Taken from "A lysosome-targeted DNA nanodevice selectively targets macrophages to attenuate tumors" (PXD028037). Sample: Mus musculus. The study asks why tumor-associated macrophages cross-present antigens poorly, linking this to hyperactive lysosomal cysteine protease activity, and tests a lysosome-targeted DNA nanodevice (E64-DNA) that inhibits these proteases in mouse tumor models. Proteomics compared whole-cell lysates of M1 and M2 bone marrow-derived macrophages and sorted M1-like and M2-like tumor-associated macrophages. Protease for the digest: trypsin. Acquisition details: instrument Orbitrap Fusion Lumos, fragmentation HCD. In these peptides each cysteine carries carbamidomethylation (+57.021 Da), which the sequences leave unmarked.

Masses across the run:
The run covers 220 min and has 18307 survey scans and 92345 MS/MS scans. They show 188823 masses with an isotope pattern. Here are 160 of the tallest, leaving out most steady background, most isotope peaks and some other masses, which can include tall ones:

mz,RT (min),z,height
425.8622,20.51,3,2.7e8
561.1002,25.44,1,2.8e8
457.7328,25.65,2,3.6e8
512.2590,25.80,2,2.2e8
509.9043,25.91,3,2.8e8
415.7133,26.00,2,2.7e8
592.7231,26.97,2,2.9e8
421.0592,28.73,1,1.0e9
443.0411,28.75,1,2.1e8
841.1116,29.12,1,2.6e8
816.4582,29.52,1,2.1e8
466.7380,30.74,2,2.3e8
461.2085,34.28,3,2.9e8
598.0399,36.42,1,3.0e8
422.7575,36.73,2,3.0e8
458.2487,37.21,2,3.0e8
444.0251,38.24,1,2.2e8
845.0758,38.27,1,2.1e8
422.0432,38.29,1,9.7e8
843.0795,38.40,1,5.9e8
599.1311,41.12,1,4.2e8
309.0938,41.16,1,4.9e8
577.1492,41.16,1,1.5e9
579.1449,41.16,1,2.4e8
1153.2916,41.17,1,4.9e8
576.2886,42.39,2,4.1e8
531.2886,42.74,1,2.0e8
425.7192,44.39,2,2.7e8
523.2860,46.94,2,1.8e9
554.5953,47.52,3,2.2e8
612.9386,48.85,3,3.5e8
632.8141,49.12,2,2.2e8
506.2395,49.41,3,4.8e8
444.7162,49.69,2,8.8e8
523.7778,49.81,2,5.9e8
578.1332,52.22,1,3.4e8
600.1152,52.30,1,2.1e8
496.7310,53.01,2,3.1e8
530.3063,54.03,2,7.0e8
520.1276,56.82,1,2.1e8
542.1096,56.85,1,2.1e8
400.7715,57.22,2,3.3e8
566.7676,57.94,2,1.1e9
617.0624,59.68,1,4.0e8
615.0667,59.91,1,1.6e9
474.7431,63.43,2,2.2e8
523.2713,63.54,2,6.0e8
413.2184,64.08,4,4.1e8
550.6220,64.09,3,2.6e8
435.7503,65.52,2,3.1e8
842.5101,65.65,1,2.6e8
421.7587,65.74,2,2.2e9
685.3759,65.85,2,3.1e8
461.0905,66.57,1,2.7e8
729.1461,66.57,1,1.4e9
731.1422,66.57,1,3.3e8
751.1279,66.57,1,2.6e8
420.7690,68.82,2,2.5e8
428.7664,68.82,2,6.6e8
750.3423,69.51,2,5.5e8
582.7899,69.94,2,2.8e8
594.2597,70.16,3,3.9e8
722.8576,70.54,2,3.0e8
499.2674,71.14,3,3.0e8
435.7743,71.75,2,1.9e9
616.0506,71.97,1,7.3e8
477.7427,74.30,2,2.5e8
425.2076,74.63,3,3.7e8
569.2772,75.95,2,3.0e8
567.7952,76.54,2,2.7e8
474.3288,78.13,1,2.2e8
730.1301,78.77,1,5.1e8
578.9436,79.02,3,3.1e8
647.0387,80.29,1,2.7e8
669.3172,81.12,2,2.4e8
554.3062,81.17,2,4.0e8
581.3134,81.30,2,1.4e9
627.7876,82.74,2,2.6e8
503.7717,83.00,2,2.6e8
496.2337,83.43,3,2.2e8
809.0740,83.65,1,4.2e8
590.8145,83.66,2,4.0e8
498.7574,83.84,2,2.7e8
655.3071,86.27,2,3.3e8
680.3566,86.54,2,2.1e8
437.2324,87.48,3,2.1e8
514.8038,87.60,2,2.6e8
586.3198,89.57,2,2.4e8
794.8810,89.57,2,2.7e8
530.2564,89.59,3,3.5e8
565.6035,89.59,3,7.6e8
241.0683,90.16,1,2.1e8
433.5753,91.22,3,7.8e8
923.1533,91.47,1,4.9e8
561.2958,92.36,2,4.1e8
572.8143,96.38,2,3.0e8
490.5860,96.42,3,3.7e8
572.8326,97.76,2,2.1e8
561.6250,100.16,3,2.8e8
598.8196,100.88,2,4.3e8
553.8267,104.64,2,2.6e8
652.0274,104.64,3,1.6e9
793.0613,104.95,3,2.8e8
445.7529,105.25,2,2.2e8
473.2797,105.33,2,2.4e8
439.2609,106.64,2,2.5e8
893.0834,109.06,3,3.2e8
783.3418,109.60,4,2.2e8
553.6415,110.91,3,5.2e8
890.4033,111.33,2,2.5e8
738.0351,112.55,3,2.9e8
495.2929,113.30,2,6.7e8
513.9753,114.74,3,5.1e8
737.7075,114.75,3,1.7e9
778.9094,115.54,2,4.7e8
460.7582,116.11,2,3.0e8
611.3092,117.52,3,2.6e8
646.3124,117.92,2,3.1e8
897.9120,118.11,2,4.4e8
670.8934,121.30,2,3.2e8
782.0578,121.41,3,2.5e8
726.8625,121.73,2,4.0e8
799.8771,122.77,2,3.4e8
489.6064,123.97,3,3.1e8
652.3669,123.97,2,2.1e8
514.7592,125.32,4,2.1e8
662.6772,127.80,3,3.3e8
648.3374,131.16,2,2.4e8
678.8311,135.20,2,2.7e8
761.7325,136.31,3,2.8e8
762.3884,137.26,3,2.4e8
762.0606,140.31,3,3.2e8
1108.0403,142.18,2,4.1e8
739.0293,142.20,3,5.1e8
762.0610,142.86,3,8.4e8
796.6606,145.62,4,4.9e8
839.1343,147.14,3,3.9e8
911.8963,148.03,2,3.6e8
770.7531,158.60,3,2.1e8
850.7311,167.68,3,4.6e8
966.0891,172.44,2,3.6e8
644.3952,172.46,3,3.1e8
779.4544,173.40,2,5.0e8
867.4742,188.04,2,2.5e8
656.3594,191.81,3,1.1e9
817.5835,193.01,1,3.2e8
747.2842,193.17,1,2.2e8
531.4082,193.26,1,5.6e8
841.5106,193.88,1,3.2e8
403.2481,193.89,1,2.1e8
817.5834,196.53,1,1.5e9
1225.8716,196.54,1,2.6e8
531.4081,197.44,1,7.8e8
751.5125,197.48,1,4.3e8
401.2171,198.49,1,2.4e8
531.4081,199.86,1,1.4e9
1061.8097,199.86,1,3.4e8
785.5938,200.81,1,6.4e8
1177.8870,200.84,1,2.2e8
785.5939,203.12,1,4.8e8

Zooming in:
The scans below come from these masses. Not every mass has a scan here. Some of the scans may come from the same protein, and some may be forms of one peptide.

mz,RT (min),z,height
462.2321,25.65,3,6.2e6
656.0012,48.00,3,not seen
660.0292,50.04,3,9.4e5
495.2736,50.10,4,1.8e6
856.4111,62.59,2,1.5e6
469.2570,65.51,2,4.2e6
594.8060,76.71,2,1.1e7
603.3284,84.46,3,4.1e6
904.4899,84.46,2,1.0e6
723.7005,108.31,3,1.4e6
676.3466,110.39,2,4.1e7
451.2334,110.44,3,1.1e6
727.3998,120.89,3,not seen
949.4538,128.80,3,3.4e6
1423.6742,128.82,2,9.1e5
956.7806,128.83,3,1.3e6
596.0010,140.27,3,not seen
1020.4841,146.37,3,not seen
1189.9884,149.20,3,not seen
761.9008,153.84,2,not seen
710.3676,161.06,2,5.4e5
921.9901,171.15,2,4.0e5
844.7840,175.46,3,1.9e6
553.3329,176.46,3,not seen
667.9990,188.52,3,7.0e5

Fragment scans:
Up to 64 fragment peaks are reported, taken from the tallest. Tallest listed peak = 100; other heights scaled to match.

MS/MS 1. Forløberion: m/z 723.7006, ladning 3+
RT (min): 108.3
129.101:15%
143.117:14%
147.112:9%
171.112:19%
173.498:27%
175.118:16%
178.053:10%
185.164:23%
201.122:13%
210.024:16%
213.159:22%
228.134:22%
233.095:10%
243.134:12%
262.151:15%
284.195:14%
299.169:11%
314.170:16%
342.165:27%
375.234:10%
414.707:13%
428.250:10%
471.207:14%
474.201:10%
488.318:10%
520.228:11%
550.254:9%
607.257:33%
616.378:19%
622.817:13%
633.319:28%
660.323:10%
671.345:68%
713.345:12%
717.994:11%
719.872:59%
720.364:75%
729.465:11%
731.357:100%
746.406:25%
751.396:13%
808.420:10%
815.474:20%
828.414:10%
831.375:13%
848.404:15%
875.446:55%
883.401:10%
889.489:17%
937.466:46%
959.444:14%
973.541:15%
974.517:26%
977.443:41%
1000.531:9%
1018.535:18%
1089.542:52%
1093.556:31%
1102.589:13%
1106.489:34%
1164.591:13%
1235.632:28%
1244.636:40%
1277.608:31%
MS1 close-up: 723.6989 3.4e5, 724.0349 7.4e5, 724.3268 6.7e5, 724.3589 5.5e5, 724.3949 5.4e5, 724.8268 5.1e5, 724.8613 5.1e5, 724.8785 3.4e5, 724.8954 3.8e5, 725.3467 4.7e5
Possible peptides: {"SSEKDLAPPPEECLQLISR": 0.99}
From: Nuclear pore complex protein Nup88 (Nup88, Q8CEC0)
What each peak is: 175.118 (y1) | 262.151 (y2) | 375.234 (y3) | 414.707 (b8++) | 428.250 (KDLA internal) | 488.318 (y4) | 550.254 (PPPEE internal) | 616.378 (y5) | 622.817 (y10++) | 660.323 (b6) | 671.345 (y11++) | 713.345 (b7-H2O) | 719.872 (y12++) | 729.465 (y6) | 731.357 (b7) | 828.414 (b8) | 889.489 (y7) | 1000.531 (y8-H2O) | 1018.535 (y8) | 1244.636 (y10)

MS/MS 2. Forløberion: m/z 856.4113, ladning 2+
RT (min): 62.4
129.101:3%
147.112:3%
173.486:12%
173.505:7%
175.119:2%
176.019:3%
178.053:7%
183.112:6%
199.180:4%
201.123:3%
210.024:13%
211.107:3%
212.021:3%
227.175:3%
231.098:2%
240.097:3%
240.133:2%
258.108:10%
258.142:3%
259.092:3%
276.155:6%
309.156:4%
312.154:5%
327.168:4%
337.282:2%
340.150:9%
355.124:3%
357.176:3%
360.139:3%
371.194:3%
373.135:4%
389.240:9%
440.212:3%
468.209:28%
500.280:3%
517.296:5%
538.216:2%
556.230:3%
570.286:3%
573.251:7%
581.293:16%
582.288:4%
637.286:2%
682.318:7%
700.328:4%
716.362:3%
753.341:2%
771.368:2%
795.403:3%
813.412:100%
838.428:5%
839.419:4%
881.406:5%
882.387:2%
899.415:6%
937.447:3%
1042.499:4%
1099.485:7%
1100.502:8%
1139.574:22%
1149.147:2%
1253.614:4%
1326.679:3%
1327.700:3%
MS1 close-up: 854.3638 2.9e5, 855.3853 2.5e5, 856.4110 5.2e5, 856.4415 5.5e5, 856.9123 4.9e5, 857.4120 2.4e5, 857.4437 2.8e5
Possible peptides: {"VTEENPTQPPSREDL": 0.90}
From: Protein disulfide isomerase Creld2 (Creld2, Q9CYA0)
What each peak is: 183.112 (b2-H2O) | 201.123 (b2) | 231.098 (TE internal) | 259.092 (EE internal) | 309.156 (PTQ-H2O internal) | 312.154 (b3-H2O) | 327.168 (PTQ internal) | 355.124 (EEN-H2O internal) | 360.139 (TEE internal) | 373.135 (EEN internal) | 556.230 (b5-NH3) | 570.286 (y10++) | 573.251 (b5) | 682.318 (PPSRED internal) | 716.362 (y6) | 753.341 (b7-H2O) | 795.403 (y7-H2O) | 813.412 (y7) | 881.406 (b8-H2O) | 882.387 (b8-NH3) | 899.415 (b8) | 1139.574 (y10) | 1253.614 (y11)

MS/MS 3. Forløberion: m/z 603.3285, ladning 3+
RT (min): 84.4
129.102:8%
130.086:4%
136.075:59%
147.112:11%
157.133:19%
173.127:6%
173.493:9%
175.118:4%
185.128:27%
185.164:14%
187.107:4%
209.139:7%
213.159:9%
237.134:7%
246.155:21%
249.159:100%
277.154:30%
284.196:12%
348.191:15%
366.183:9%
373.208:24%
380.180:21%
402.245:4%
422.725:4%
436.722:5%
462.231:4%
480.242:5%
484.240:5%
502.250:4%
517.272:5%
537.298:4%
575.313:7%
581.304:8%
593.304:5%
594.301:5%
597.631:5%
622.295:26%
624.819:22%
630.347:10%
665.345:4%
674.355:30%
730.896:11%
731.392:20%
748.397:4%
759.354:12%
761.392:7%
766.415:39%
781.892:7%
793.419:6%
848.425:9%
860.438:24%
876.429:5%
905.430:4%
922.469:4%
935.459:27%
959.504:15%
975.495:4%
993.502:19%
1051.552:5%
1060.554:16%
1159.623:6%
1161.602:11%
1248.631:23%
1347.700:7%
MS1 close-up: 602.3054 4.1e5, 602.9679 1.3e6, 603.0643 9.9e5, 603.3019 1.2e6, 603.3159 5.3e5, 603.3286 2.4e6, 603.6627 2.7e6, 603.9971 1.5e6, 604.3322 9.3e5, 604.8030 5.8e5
Possible peptides: {"YIAIVSTTVETKEPEK": 0.99}
From: Rab GDP dissociation inhibitor beta (Gdi2, Q61598)
What each peak is: 129.102 (y1-H2O) | 130.086 (y1-NH3) | 136.075 (Y immonium) | 147.112 (y1) | 157.133 (IA-CO internal) | 185.128 (IA internal) | 185.164 (IV-CO internal) | 187.107 (y3++) | 213.159 (IV internal) | 249.159 (a2) | 277.154 (b2) | 284.196 (AIV internal) | 348.191 (b3) | 373.208 (y3) | 484.240 (y4-H2O) | 502.250 (y4) | 581.304 (y10++) | 624.819 (y11++) | 630.347 (y5) | 665.345 (y12-H2O++) | 674.355 (y12++) | 730.896 (y13++) | 731.392 (y6) | 766.415 (y14++) | 860.438 (y7) | 959.504 (y8) | 1060.554 (y9) | 1161.602 (y10) | 1248.631 (y11) | 1347.700 (y12)

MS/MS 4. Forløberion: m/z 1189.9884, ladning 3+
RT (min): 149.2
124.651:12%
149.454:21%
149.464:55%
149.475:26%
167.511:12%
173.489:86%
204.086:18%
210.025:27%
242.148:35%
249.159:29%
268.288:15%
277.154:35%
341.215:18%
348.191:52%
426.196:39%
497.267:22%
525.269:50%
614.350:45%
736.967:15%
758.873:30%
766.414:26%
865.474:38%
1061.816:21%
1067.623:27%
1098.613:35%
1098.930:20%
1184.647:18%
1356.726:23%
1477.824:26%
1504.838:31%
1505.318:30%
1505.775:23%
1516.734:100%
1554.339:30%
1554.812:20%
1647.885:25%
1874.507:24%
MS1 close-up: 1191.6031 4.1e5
Possible peptides: not identified

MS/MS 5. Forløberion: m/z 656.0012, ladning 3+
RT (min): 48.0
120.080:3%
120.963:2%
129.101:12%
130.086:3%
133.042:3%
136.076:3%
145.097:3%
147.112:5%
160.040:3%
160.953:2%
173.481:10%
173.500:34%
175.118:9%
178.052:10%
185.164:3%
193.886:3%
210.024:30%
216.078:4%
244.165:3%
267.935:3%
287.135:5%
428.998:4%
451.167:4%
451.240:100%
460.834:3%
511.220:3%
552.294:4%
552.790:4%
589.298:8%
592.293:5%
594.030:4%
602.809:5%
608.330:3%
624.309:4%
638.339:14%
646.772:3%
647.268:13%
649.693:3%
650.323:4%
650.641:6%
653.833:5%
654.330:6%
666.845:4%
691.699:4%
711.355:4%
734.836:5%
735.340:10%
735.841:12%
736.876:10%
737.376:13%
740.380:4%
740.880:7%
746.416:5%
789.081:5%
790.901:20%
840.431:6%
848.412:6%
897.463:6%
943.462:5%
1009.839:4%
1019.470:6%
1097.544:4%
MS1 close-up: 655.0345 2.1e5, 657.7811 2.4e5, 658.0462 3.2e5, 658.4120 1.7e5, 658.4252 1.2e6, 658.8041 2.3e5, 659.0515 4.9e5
Possible peptides: {"ATNVTFQTPPRDPQTHR": 0.99}
From: Transforming acidic coiled-coil-containing protein 3 (Tacc3, Q9JJ11)
What each peak is: 120.080 (F immonium) | 145.097 (a2) | 175.118 (y1) | 287.135 (b3) | 552.294 (y9++) | 552.790 (y9++ iso1) | 602.809 (y10++) | 638.339 (y5) | 650.323 (parent-NH3+++) | 666.845 (y11++) | 735.340 (y6-H2O) | 740.380 (y12++) | 790.901 (y13++) | 840.431 (y14++) | 897.463 (y15++) | 943.462 (b9-NH3)

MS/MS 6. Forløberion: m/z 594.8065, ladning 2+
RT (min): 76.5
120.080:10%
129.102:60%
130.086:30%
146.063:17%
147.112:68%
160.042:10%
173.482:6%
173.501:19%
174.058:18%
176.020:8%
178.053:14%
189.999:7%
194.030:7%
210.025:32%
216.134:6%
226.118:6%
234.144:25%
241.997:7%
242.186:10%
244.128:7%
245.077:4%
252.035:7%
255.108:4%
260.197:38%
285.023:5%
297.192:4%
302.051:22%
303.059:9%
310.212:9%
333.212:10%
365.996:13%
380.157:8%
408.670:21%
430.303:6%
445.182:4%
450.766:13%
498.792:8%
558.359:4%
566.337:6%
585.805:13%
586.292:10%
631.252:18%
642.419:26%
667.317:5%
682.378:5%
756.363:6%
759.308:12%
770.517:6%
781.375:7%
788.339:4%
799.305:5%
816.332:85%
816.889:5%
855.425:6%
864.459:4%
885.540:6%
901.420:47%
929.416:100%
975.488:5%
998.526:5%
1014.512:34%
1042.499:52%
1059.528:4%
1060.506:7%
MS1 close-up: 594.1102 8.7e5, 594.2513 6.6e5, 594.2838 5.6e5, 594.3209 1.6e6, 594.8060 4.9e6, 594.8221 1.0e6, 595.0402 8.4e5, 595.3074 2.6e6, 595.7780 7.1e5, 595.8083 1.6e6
Possible peptides: {"[Acetyl]-MDRGEQGLLK": 0.99}
From: Isoform 2 of Tumor protein D52 (Tpd52, Q62393-2) (or a close relative)
What each peak is: 129.102 (y1-H2O) | 130.086 (y1-NH3) | 146.063 (a1) | 147.112 (y1) | 174.058 (b1) | 242.186 (y2-H2O) | 260.197 (y2) | 380.157 (b6++) | 408.670 (b7++) | 430.303 (y4) | 445.182 (b3) | 450.766 (y8++) | 558.359 (y5) | 585.805 (parent-H2O++) | 586.292 (parent-NH3++) | 631.252 (b5) | 759.308 (b6) | 788.339 (a7) | 799.305 (b7-NH3) | 816.332 (b7) | 901.420 (a8) | 929.416 (b8) | 998.526 (y9-NH3) | 1042.499 (b9)

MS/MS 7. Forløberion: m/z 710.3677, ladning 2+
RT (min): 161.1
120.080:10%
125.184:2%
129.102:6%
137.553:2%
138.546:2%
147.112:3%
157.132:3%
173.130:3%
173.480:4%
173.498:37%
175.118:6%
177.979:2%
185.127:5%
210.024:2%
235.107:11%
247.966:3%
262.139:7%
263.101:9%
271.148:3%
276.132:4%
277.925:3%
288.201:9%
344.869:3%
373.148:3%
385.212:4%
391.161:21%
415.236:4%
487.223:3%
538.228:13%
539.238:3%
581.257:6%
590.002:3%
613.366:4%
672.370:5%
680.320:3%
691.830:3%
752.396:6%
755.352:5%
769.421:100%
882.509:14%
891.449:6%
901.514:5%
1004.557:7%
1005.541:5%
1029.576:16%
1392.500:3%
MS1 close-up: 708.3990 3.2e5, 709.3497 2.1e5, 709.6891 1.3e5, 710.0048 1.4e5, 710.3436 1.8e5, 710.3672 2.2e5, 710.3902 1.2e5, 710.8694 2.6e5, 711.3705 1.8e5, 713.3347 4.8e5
Possible peptides: {"DFQFLPPELTGR": 0.99}
From: Transforming acidic coiled-coil-containing protein 3 (Tacc3, Q9JJ11)
What each peak is: 120.080 (F immonium) | 175.118 (y1) | 235.107 (a2) | 263.101 (b2) | 276.132 (FQ internal) | 373.148 (b3-H2O) | 385.212 (y7++) | 391.161 (b3) | 538.228 (b4) | 672.370 (y6) | 752.396 (y7-NH3) | 769.421 (y7) | 882.509 (y8) | 1029.576 (y9)

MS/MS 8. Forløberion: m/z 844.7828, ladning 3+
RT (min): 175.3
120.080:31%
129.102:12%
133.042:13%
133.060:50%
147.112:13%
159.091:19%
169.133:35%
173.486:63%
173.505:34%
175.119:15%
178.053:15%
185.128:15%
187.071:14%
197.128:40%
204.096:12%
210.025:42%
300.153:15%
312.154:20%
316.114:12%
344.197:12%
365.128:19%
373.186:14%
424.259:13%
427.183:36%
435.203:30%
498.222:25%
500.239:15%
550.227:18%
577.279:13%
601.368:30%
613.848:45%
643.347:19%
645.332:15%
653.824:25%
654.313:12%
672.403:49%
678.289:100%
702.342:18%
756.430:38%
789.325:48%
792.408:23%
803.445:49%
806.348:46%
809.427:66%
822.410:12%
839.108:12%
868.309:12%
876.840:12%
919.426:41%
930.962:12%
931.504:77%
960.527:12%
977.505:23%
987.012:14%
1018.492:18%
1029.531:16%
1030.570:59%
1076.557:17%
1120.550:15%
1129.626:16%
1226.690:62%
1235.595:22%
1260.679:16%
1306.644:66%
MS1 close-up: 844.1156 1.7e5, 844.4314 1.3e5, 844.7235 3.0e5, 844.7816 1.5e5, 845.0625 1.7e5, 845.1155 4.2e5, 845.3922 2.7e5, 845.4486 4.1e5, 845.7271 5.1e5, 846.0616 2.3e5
Possible peptides: {"ENQRPLAPVDDAPVVQMAAEILR": 0.90}
From: Transforming acidic coiled-coil-containing protein 3 (Tacc3, Q9JJ11)
What each peak is: 175.119 (y1) | 312.154 (PVD internal) | 424.259 (PVVQ internal) | 427.183 (PVDD internal) | 498.222 (PVDDA internal) | 601.368 (y5) | 613.848 (y11++) | 653.824 (b12++) | 672.403 (y6) | 702.342 (b13++) | 792.408 (b7-NH3) | 803.445 (y7) | 809.427 (b7) | 839.108 (parent-NH3+++) | 930.962 (b17++) | 931.504 (y8) | 1030.570 (y9) | 1129.626 (y10) | 1226.690 (y11) | 1235.595 (b11) | 1306.644 (b12)

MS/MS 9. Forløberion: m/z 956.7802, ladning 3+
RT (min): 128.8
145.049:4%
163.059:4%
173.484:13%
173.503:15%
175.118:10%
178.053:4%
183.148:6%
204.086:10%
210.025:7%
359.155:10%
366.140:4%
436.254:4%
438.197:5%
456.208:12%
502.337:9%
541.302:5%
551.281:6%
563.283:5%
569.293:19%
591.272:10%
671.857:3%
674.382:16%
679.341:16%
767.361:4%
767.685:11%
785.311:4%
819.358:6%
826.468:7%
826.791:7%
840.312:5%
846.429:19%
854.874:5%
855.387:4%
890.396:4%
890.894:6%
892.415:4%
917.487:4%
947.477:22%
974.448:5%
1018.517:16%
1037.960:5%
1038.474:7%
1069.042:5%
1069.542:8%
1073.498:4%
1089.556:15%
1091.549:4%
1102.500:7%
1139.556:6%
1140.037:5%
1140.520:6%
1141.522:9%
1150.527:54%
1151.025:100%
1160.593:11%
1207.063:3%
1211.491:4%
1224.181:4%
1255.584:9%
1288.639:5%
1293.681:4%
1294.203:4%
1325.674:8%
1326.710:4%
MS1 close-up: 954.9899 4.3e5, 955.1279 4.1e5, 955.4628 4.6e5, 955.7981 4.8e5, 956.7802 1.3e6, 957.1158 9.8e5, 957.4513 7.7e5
Possible peptides: {"VGDSPIPGAGAYADDTAGAAAATGDGDTLLR plus a sodium ion in place of a proton (+21.982 Da), site not determined": 0.90}
From: N(4)-(beta-N-acetylglucosaminyl)-L-asparaginase (Aga, Q64191)
What each peak is: 175.118 (y1) | 359.155 (b4) | 436.254 (PIPGA internal) | 438.197 (b5-H2O) | 456.208 (b5) | 502.337 (y4) | 551.281 (b6-H2O) | 569.293 (b6) | 674.382 (y6) | 846.429 (y8) | 892.415 (y19++) | 947.477 (y9) | 1018.517 (y10) | 1037.960 (y22++) | 1073.498 (y23++) | 1089.556 (y11) | 1141.522 (y25-H2O++) | 1150.527 (y25++) | 1151.025 (y25++ iso1) | 1160.593 (y12) | 1207.063 (y26++) | 1255.584 (y27++) | 1288.639 (y14)

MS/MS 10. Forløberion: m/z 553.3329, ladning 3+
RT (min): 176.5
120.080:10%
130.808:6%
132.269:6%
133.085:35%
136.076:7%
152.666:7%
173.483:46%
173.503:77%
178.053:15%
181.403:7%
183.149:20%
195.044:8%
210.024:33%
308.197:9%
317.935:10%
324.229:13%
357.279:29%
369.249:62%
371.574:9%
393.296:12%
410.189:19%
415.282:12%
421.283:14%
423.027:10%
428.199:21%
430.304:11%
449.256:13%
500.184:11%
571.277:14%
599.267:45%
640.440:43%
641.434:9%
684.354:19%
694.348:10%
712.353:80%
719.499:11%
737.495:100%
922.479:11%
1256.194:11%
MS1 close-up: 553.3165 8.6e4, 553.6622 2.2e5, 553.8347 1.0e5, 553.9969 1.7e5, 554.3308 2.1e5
Possible peptides: no reliable match

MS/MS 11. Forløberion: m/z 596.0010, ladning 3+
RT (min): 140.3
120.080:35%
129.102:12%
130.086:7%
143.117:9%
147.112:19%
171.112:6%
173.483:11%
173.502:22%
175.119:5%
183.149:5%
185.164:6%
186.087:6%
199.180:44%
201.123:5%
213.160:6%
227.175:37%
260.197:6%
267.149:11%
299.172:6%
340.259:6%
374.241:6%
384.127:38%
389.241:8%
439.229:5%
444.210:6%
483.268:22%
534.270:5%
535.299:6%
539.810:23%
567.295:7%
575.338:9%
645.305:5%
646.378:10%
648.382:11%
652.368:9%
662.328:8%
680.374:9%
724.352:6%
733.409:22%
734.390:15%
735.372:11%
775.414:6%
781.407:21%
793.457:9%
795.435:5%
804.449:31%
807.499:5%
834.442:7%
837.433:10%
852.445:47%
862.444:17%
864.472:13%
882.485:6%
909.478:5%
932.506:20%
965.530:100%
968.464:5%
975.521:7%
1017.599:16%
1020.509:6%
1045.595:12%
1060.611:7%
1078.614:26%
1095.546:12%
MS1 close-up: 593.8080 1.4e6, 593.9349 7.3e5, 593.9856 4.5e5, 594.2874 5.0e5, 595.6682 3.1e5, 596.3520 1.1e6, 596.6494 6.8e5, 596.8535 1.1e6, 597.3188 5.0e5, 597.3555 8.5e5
Possible peptides: {"INIHGIFSVASASVIEK selected as M+1": 0.90}
From: Heat shock 70 kDa protein 4L (Hspa4l, P48722)
What each peak is: 120.080 (F immonium) | 129.102 (y1-H2O) | 130.086 (y1-NH3) | 147.112 (y1) | 389.241 (y3) | 535.299 (b5) | 575.338 (y5) | 646.378 (y6) | 648.382 (b6) | 733.409 (y7) | 804.449 (y8) | 864.472 (b8-H2O) | 882.485 (b8)
Probably mixed in: QTDVLQQLSIQMANAK/3 at m/z 596.65, with 444.210 (b4) | 534.270 (y5) | 662.328 (y6) | 775.414 (y7) | 862.444 (y8)

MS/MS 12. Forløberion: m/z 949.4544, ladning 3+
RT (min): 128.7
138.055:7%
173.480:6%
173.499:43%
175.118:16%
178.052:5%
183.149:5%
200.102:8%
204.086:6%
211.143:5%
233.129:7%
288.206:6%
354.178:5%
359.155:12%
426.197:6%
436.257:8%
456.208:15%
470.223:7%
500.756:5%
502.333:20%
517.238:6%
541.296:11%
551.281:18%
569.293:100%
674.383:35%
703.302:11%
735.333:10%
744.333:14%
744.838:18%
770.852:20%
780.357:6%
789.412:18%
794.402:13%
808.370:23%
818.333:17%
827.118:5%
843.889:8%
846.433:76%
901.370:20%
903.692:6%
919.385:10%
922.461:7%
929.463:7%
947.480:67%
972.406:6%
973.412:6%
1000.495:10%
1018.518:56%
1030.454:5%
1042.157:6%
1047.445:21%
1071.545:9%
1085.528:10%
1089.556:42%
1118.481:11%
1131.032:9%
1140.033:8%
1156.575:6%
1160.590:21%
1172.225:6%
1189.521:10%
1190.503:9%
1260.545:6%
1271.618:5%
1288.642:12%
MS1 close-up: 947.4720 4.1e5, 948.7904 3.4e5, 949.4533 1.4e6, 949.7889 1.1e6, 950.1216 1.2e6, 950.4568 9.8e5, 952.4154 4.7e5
Compared with scan 9, the neutral mass is about 21.98 Da lighter. Recurring here: that scan's y4, y6, y8, y9, y10, y11, y12 and y14.
Possible peptides: {"VGDSPIPGAGAYADDTAGAAAATGDGDTLLR": 0.99}
From: N(4)-(beta-N-acetylglucosaminyl)-L-asparaginase (Aga, Q64191)
What each peak is: 175.118 (y1) | 183.149 (PI-CO internal) | 200.102 (AGA internal) | 211.143 (PI internal) | 288.206 (y2) | 354.178 (PGAGA internal) | 359.155 (b4) | 436.257 (PIPGA internal) | 456.208 (b5) | 500.756 (y10-H2O++) | 502.333 (y4) | 517.238 (PGAGAY internal) | 541.296 (a6) | 551.281 (b6-H2O) | 569.293 (b6) | 674.383 (y6) | 789.412 (y7) | 794.402 (b9) | 846.433 (y8) | 922.461 (b11) | 929.463 (y9-H2O) | 947.480 (y9) | 1000.495 (y10-H2O) | 1018.518 (y10) | 1071.545 (y11-H2O) | 1085.528 (b12) | 1089.556 (y11) | 1131.032 (y25-NH3++) | 1156.575 (b13) | 1160.590 (y12) | 1271.618 (y14-NH3) | 1288.642 (y14)

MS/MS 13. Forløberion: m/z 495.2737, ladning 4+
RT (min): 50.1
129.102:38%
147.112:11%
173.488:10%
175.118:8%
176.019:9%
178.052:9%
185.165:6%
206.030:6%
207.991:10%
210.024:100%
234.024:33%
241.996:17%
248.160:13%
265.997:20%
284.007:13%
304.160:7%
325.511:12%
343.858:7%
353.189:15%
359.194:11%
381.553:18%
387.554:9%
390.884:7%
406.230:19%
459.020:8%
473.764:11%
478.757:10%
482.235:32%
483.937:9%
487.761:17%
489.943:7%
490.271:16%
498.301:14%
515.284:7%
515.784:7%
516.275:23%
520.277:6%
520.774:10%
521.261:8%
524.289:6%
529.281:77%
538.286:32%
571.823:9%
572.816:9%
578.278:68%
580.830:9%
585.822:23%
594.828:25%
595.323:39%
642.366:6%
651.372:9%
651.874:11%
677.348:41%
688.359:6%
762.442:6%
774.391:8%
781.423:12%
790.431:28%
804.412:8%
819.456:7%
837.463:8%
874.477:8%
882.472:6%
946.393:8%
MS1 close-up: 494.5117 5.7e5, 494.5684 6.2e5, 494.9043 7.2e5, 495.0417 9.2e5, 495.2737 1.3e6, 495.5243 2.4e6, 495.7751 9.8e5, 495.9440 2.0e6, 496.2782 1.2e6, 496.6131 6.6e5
Possible peptides: {"RVLEHTTHTLLVGDSATK": 0.99}
From: N(4)-(beta-N-acetylglucosaminyl)-L-asparaginase (Aga, Q64191)
What each peak is: 129.102 (y1-H2O) | 147.112 (y1) | 248.160 (y2) | 325.511 (b8+++) | 359.194 (b9+++) | 406.230 (y4) | 478.757 (b8-H2O++) | 487.761 (b8++) | 498.301 (b4) | 521.261 (y5) | 529.281 (b9-H2O++) | 538.286 (b9++) | 578.278 (y6) | 585.822 (b10-H2O++) | 594.828 (b10++) | 642.366 (b11-H2O++) | 651.372 (b11++) | 651.874 (b11++ iso1) | 677.348 (y7) | 790.431 (y8) | 819.456 (b7-H2O) | 837.463 (b7)

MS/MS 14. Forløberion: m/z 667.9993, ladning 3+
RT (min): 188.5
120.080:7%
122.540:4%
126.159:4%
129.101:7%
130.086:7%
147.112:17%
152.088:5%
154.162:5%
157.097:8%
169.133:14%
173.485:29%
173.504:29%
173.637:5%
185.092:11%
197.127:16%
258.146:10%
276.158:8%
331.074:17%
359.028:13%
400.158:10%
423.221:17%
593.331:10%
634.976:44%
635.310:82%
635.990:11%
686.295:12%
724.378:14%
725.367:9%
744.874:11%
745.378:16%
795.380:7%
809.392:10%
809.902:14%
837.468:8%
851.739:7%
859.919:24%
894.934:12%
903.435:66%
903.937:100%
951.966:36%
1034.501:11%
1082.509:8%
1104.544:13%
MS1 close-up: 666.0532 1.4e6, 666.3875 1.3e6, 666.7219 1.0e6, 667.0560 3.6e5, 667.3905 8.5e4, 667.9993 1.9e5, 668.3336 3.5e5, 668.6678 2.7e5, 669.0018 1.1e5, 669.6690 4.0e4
Possible peptides: {"VPSTEAEALASSLMGLFEK and a sodium ion in place of a proton (+21.982 Da), position not fixed by the fragments": 0.90}
From: Rab GDP dissociation inhibitor beta (Gdi2, Q61598)
What each peak is: 120.080 (F immonium) | 129.101 (y1-H2O) | 130.086 (y1-NH3) | 147.112 (y1) | 169.133 (a2) | 197.127 (b2) | 258.146 (y2-H2O) | 276.158 (y2) | 423.221 (y3) | 593.331 (y5) | 634.976 (y18+++) | 635.310 (y18+++ iso1) | 724.378 (y6) | 744.874 (y14++) | 745.378 (y14++ iso1) | 809.392 (y15++) | 837.468 (y7) | 859.919 (y16++) | 894.934 (y17-NH3++) | 903.435 (y17++) | 903.937 (y17++ iso1) | 951.966 (y18++)

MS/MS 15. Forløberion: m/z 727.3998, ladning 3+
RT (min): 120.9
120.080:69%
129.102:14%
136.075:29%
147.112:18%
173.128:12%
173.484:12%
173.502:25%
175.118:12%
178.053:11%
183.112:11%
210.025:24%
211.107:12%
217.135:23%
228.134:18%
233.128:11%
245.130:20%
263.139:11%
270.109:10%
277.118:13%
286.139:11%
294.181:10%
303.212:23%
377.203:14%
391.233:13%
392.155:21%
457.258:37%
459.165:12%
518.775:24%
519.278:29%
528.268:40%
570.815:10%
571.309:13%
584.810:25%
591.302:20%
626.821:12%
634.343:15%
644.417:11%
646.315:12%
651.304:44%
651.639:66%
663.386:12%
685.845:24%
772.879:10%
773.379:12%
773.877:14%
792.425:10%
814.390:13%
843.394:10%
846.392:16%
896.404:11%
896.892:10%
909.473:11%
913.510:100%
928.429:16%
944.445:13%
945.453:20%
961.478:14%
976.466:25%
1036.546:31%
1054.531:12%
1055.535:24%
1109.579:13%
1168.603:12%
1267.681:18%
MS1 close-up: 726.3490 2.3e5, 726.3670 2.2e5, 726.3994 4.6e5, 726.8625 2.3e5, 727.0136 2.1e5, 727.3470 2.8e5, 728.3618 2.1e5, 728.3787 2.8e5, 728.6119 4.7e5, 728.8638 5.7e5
Possible peptides: {"KWRPVASDDIVPGDIVSIGR": 0.90}
From: Endoplasmic reticulum transmembrane helix translocase (Atp13a1, Q9EPE9)
What each peak is: 175.118 (y1) | 270.109 (PGD internal) | 286.139 (GDI internal) | 457.258 (y9++) | 528.268 (b9++) | 584.810 (b10++) | 634.343 (b11++) | 644.417 (y6) | 909.473 (b17-H2O++) | 913.510 (y9) | 1055.535 (b9) | 1168.603 (b10) | 1267.681 (b11)

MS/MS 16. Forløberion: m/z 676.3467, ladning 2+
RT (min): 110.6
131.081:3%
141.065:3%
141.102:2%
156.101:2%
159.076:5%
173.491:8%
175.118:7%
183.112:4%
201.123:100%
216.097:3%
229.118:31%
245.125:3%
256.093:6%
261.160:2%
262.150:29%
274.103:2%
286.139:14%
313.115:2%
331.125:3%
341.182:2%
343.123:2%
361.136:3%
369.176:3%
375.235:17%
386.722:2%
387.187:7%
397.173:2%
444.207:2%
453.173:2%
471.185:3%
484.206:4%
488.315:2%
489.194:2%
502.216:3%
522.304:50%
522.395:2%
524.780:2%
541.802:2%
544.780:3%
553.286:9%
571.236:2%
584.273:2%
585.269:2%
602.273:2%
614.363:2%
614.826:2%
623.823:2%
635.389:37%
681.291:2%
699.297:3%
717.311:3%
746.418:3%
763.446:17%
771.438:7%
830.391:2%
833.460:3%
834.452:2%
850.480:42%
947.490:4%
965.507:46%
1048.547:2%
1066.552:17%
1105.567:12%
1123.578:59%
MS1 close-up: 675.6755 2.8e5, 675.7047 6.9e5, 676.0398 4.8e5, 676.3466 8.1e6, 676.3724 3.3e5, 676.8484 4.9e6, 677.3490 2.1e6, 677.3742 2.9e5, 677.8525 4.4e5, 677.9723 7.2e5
Possible peptides: {"DLGTDSQIFISR": 0.99}
From: Rab GDP dissociation inhibitor beta (Gdi2, Q61598)
What each peak is: 131.081 (GT-CO internal) | 141.065 (GT-H2O internal) | 159.076 (GT internal) | 175.118 (y1) | 201.123 (a2) | 216.097 (SQ internal) | 229.118 (b2) | 245.125 (y2-NH3) | 256.093 (GTD-H2O internal) | 261.160 (IF internal) | 262.150 (y2) | 274.103 (GTD internal) | 286.139 (b3) | 313.115 (DSQ-H2O internal) | 331.125 (DSQ internal) | 361.136 (GTDS internal) | 369.176 (b4-H2O) | 375.235 (y3) | 387.187 (b4) | 444.207 (DSQI internal) | 484.206 (b5-H2O) | 502.216 (b5) | 522.304 (y4) | 524.780 (y9-H2O++) | 553.286 (y10-H2O++) | 571.236 (b6-H2O) | 635.389 (y5) | 699.297 (b7-H2O) | 717.311 (b7) | 746.418 (y6-NH3) | 763.446 (y6) | 830.391 (b8) | 833.460 (y7-NH3) | 850.480 (y7) | 947.490 (y8-H2O) | 965.507 (y8) | 1048.547 (y9-H2O) | 1066.552 (y9) | 1105.567 (y10-H2O) | 1123.578 (y10)

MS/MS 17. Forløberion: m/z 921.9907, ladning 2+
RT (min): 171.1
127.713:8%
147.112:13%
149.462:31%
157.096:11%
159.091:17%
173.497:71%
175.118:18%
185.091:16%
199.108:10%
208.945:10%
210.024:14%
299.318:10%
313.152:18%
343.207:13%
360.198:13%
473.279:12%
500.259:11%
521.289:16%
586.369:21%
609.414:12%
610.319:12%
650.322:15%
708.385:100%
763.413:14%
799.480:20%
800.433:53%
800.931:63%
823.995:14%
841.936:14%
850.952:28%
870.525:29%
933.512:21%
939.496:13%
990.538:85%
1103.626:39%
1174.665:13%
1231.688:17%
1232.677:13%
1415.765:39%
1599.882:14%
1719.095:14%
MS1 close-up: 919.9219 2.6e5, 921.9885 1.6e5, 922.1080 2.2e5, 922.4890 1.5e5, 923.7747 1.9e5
Possible peptides: {"AATPSPSGAIGGLLEQFAR": 0.99}
From: Phosphatidylinositol-3,5-bisphosphate 3-phosphatase MTMR14 (Mtmr14, Q8VEL2)
What each peak is: 157.096 (PS-CO internal) | 175.118 (y1) | 185.091 (PS internal) | 199.108 (TP internal) | 313.152 (PSGA internal) | 521.289 (y4) | 650.322 (y5) | 708.385 (y14++) | 763.413 (y6) | 800.433 (y16++) | 800.931 (y16++ iso1) | 841.936 (y17-H2O++) | 850.952 (y17++) | 933.512 (y8) | 990.538 (y9) | 1103.626 (y10) | 1174.665 (y11) | 1231.688 (y12) | 1415.765 (y14)

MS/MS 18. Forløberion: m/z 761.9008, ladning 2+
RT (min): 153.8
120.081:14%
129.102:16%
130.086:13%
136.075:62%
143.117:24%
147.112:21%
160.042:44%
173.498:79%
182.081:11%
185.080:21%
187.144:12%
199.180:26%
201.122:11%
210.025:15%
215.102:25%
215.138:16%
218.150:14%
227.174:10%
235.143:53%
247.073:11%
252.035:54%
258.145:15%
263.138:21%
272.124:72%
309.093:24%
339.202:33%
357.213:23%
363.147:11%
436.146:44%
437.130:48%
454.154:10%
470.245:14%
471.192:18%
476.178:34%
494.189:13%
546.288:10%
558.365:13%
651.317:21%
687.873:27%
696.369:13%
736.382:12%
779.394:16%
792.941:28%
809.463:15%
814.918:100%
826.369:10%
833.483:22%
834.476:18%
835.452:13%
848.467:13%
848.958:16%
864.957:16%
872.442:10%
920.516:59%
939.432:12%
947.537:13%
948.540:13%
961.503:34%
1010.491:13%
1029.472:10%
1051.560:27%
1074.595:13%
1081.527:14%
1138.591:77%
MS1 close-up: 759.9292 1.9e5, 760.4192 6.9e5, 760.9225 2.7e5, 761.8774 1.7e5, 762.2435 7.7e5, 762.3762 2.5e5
Possible peptides: {"VDGISMSFQNLLAK": 0.99}
From: AP-3 complex subunit delta-1 (Ap3d1, O54774)
What each peak is: 120.081 (F immonium) | 129.102 (y1-H2O) | 130.086 (y1-NH3) | 147.112 (y1) | 201.122 (y2-NH3) | 215.102 (b2) | 218.150 (y2) | 258.145 (GIS internal) | 272.124 (b3) | 558.365 (y5) | 833.483 (y7) | 920.516 (y8) | 1051.560 (y9) | 1138.591 (y10)

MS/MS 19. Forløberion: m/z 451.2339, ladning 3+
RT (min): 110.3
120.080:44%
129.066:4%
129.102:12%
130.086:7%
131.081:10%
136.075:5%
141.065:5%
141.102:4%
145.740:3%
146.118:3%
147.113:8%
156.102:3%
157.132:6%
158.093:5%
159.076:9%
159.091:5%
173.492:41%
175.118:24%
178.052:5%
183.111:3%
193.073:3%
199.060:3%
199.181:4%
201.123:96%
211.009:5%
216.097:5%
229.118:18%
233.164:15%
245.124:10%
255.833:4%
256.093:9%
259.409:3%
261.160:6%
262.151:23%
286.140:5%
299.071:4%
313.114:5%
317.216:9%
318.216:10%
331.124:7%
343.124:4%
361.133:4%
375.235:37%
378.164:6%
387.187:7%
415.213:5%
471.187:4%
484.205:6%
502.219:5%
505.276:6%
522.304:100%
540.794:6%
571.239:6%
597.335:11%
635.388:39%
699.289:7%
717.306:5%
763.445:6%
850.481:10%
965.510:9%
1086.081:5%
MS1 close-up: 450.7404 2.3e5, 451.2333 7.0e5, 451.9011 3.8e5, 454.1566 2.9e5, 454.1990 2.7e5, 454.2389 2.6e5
Same neutral mass as scan 16, at another charge and at about the same time. Recurring here: that scan's y1, y2, y3, y4, y5, y6, y7 and y8.
Possible peptides: {"DLGTDSQIFISR": 0.99}
From: Rab GDP dissociation inhibitor beta (Gdi2, Q61598)
What each peak is: 120.080 (F immonium) | 131.081 (GT-CO internal) | 141.065 (GT-H2O internal) | 158.093 (y1-NH3) | 159.076 (GT internal) | 175.118 (y1) | 201.123 (a2) | 216.097 (SQ internal) | 229.118 (b2) | 233.164 (IF-CO internal) | 245.124 (y2-NH3) | 261.160 (IF internal) | 262.151 (y2) | 286.140 (b3) | 313.114 (DSQ-H2O internal) | 331.124 (DSQ internal) | 361.133 (GTDS internal) | 375.235 (y3) | 387.187 (b4) | 484.205 (b5-H2O) | 502.219 (b5) | 505.276 (y4-NH3) | 522.304 (y4) | 571.239 (b6-H2O) | 635.388 (y5) | 699.289 (b7-H2O) | 717.306 (b7) | 763.445 (y6) | 850.481 (y7) | 965.510 (y8)

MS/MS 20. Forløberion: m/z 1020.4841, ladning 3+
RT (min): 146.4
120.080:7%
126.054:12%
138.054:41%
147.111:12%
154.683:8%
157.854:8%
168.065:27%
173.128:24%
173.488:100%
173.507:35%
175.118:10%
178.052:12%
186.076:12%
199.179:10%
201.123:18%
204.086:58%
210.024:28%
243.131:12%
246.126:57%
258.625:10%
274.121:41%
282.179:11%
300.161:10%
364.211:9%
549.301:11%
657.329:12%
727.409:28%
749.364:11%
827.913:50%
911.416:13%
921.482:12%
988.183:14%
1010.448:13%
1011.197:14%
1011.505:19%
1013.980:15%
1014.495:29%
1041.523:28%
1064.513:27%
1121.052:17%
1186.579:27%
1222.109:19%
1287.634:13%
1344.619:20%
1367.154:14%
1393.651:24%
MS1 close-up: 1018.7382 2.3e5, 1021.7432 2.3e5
Possible peptides: {"CIVDEAMLTGESVPQMKEPIEDLSPDR": 0.90}
From: Endoplasmic reticulum transmembrane helix translocase (Atp13a1, Q9EPE9)
What each peak is: 175.118 (y1) | 246.126 (a2) | 274.121 (b2) | 827.913 (y14++) | 1013.980 (y18++) | 1014.495 (parent-H2O+++) | 1041.523 (y9) | 1064.513 (y19++) | 1121.052 (y20++) | 1186.579 (y21++) | 1222.109 (y22++) | 1393.651 (y25++)

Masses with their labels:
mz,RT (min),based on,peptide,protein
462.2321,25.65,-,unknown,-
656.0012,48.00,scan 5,ATNVTFQTPPRDPQTHR,Tacc3
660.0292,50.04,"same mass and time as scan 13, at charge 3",RVLEHTTHTLLVGDSATK,Aga
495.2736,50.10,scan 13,RVLEHTTHTLLVGDSATK,Aga
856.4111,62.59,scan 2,VTEENPTQPPSREDL,Creld2
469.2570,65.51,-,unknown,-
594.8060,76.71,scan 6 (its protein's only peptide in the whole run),[Acetyl]-MDRGEQGLLK,Tpd52 (or a close relative) (rests on one peptide)
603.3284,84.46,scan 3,YIAIVSTTVETKEPEK,Gdi2
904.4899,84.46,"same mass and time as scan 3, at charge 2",YIAIVSTTVETKEPEK,Gdi2
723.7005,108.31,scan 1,SSEKDLAPPPEECLQLISR,Nup88
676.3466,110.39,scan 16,DLGTDSQIFISR,Gdi2
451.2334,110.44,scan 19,DLGTDSQIFISR,Gdi2
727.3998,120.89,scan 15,KWRPVASDDIVPGDIVSIGR,Atp13a1
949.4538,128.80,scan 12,VGDSPIPGAGAYADDTAGAAAATGDGDTLLR,Aga
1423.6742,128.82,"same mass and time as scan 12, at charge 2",VGDSPIPGAGAYADDTAGAAAATGDGDTLLR,Aga
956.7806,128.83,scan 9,VGDSPIPGAGAYADDTAGAAAATGDGDTLLR + a sodium ion in place of a proton (+21.982 Da) (site open),Aga
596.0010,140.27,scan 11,INIHGIFSVASASVIEK selected as M+1,Hspa4l
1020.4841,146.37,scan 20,CIVDEAMLTGESVPQMKEPIEDLSPDR,Atp13a1
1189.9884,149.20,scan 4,unknown,-
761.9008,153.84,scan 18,VDGISMSFQNLLAK,Ap3d1
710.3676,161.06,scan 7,DFQFLPPELTGR,Tacc3
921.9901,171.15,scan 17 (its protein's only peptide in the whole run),AATPSPSGAIGGLLEQFAR,Mtmr14 (rests on one peptide)
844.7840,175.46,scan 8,ENQRPLAPVDDAPVVQMAAEILR,Tacc3
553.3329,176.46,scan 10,unknown,-
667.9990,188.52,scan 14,VPSTEAEALASSLMGLFEK with a sodium ion in place of a proton (+21.982 Da); the site is not settled,Gdi2

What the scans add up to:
- Scans 3, 14, 16 and 19: 3 peptides of Rab GDP dissociation inhibitor beta (Gdi2, Q61598). These scans cover residues 119-137, 349-364 and 391-402 of its 445 residues.
- Scans 5, 7 and 8: 3 peptides of Transforming acidic coiled-coil-containing protein 3 (Tacc3, Q9JJ11). These scans cover residues 21-32, 52-68 and 95-117 of its 631 residues.
- Scans 9, 12 and 13: 2 peptides of N(4)-(beta-N-acetylglucosaminyl)-L-asparaginase (Aga, Q64191). These scans cover residues 117-134 and 235-265 of its 346 residues.
- Scans 15 and 20: 2 peptides of Endoplasmic reticulum transmembrane helix translocase (Atp13a1, Q9EPE9). These scans cover residues 305-324 and 342-368 of its 1200 residues.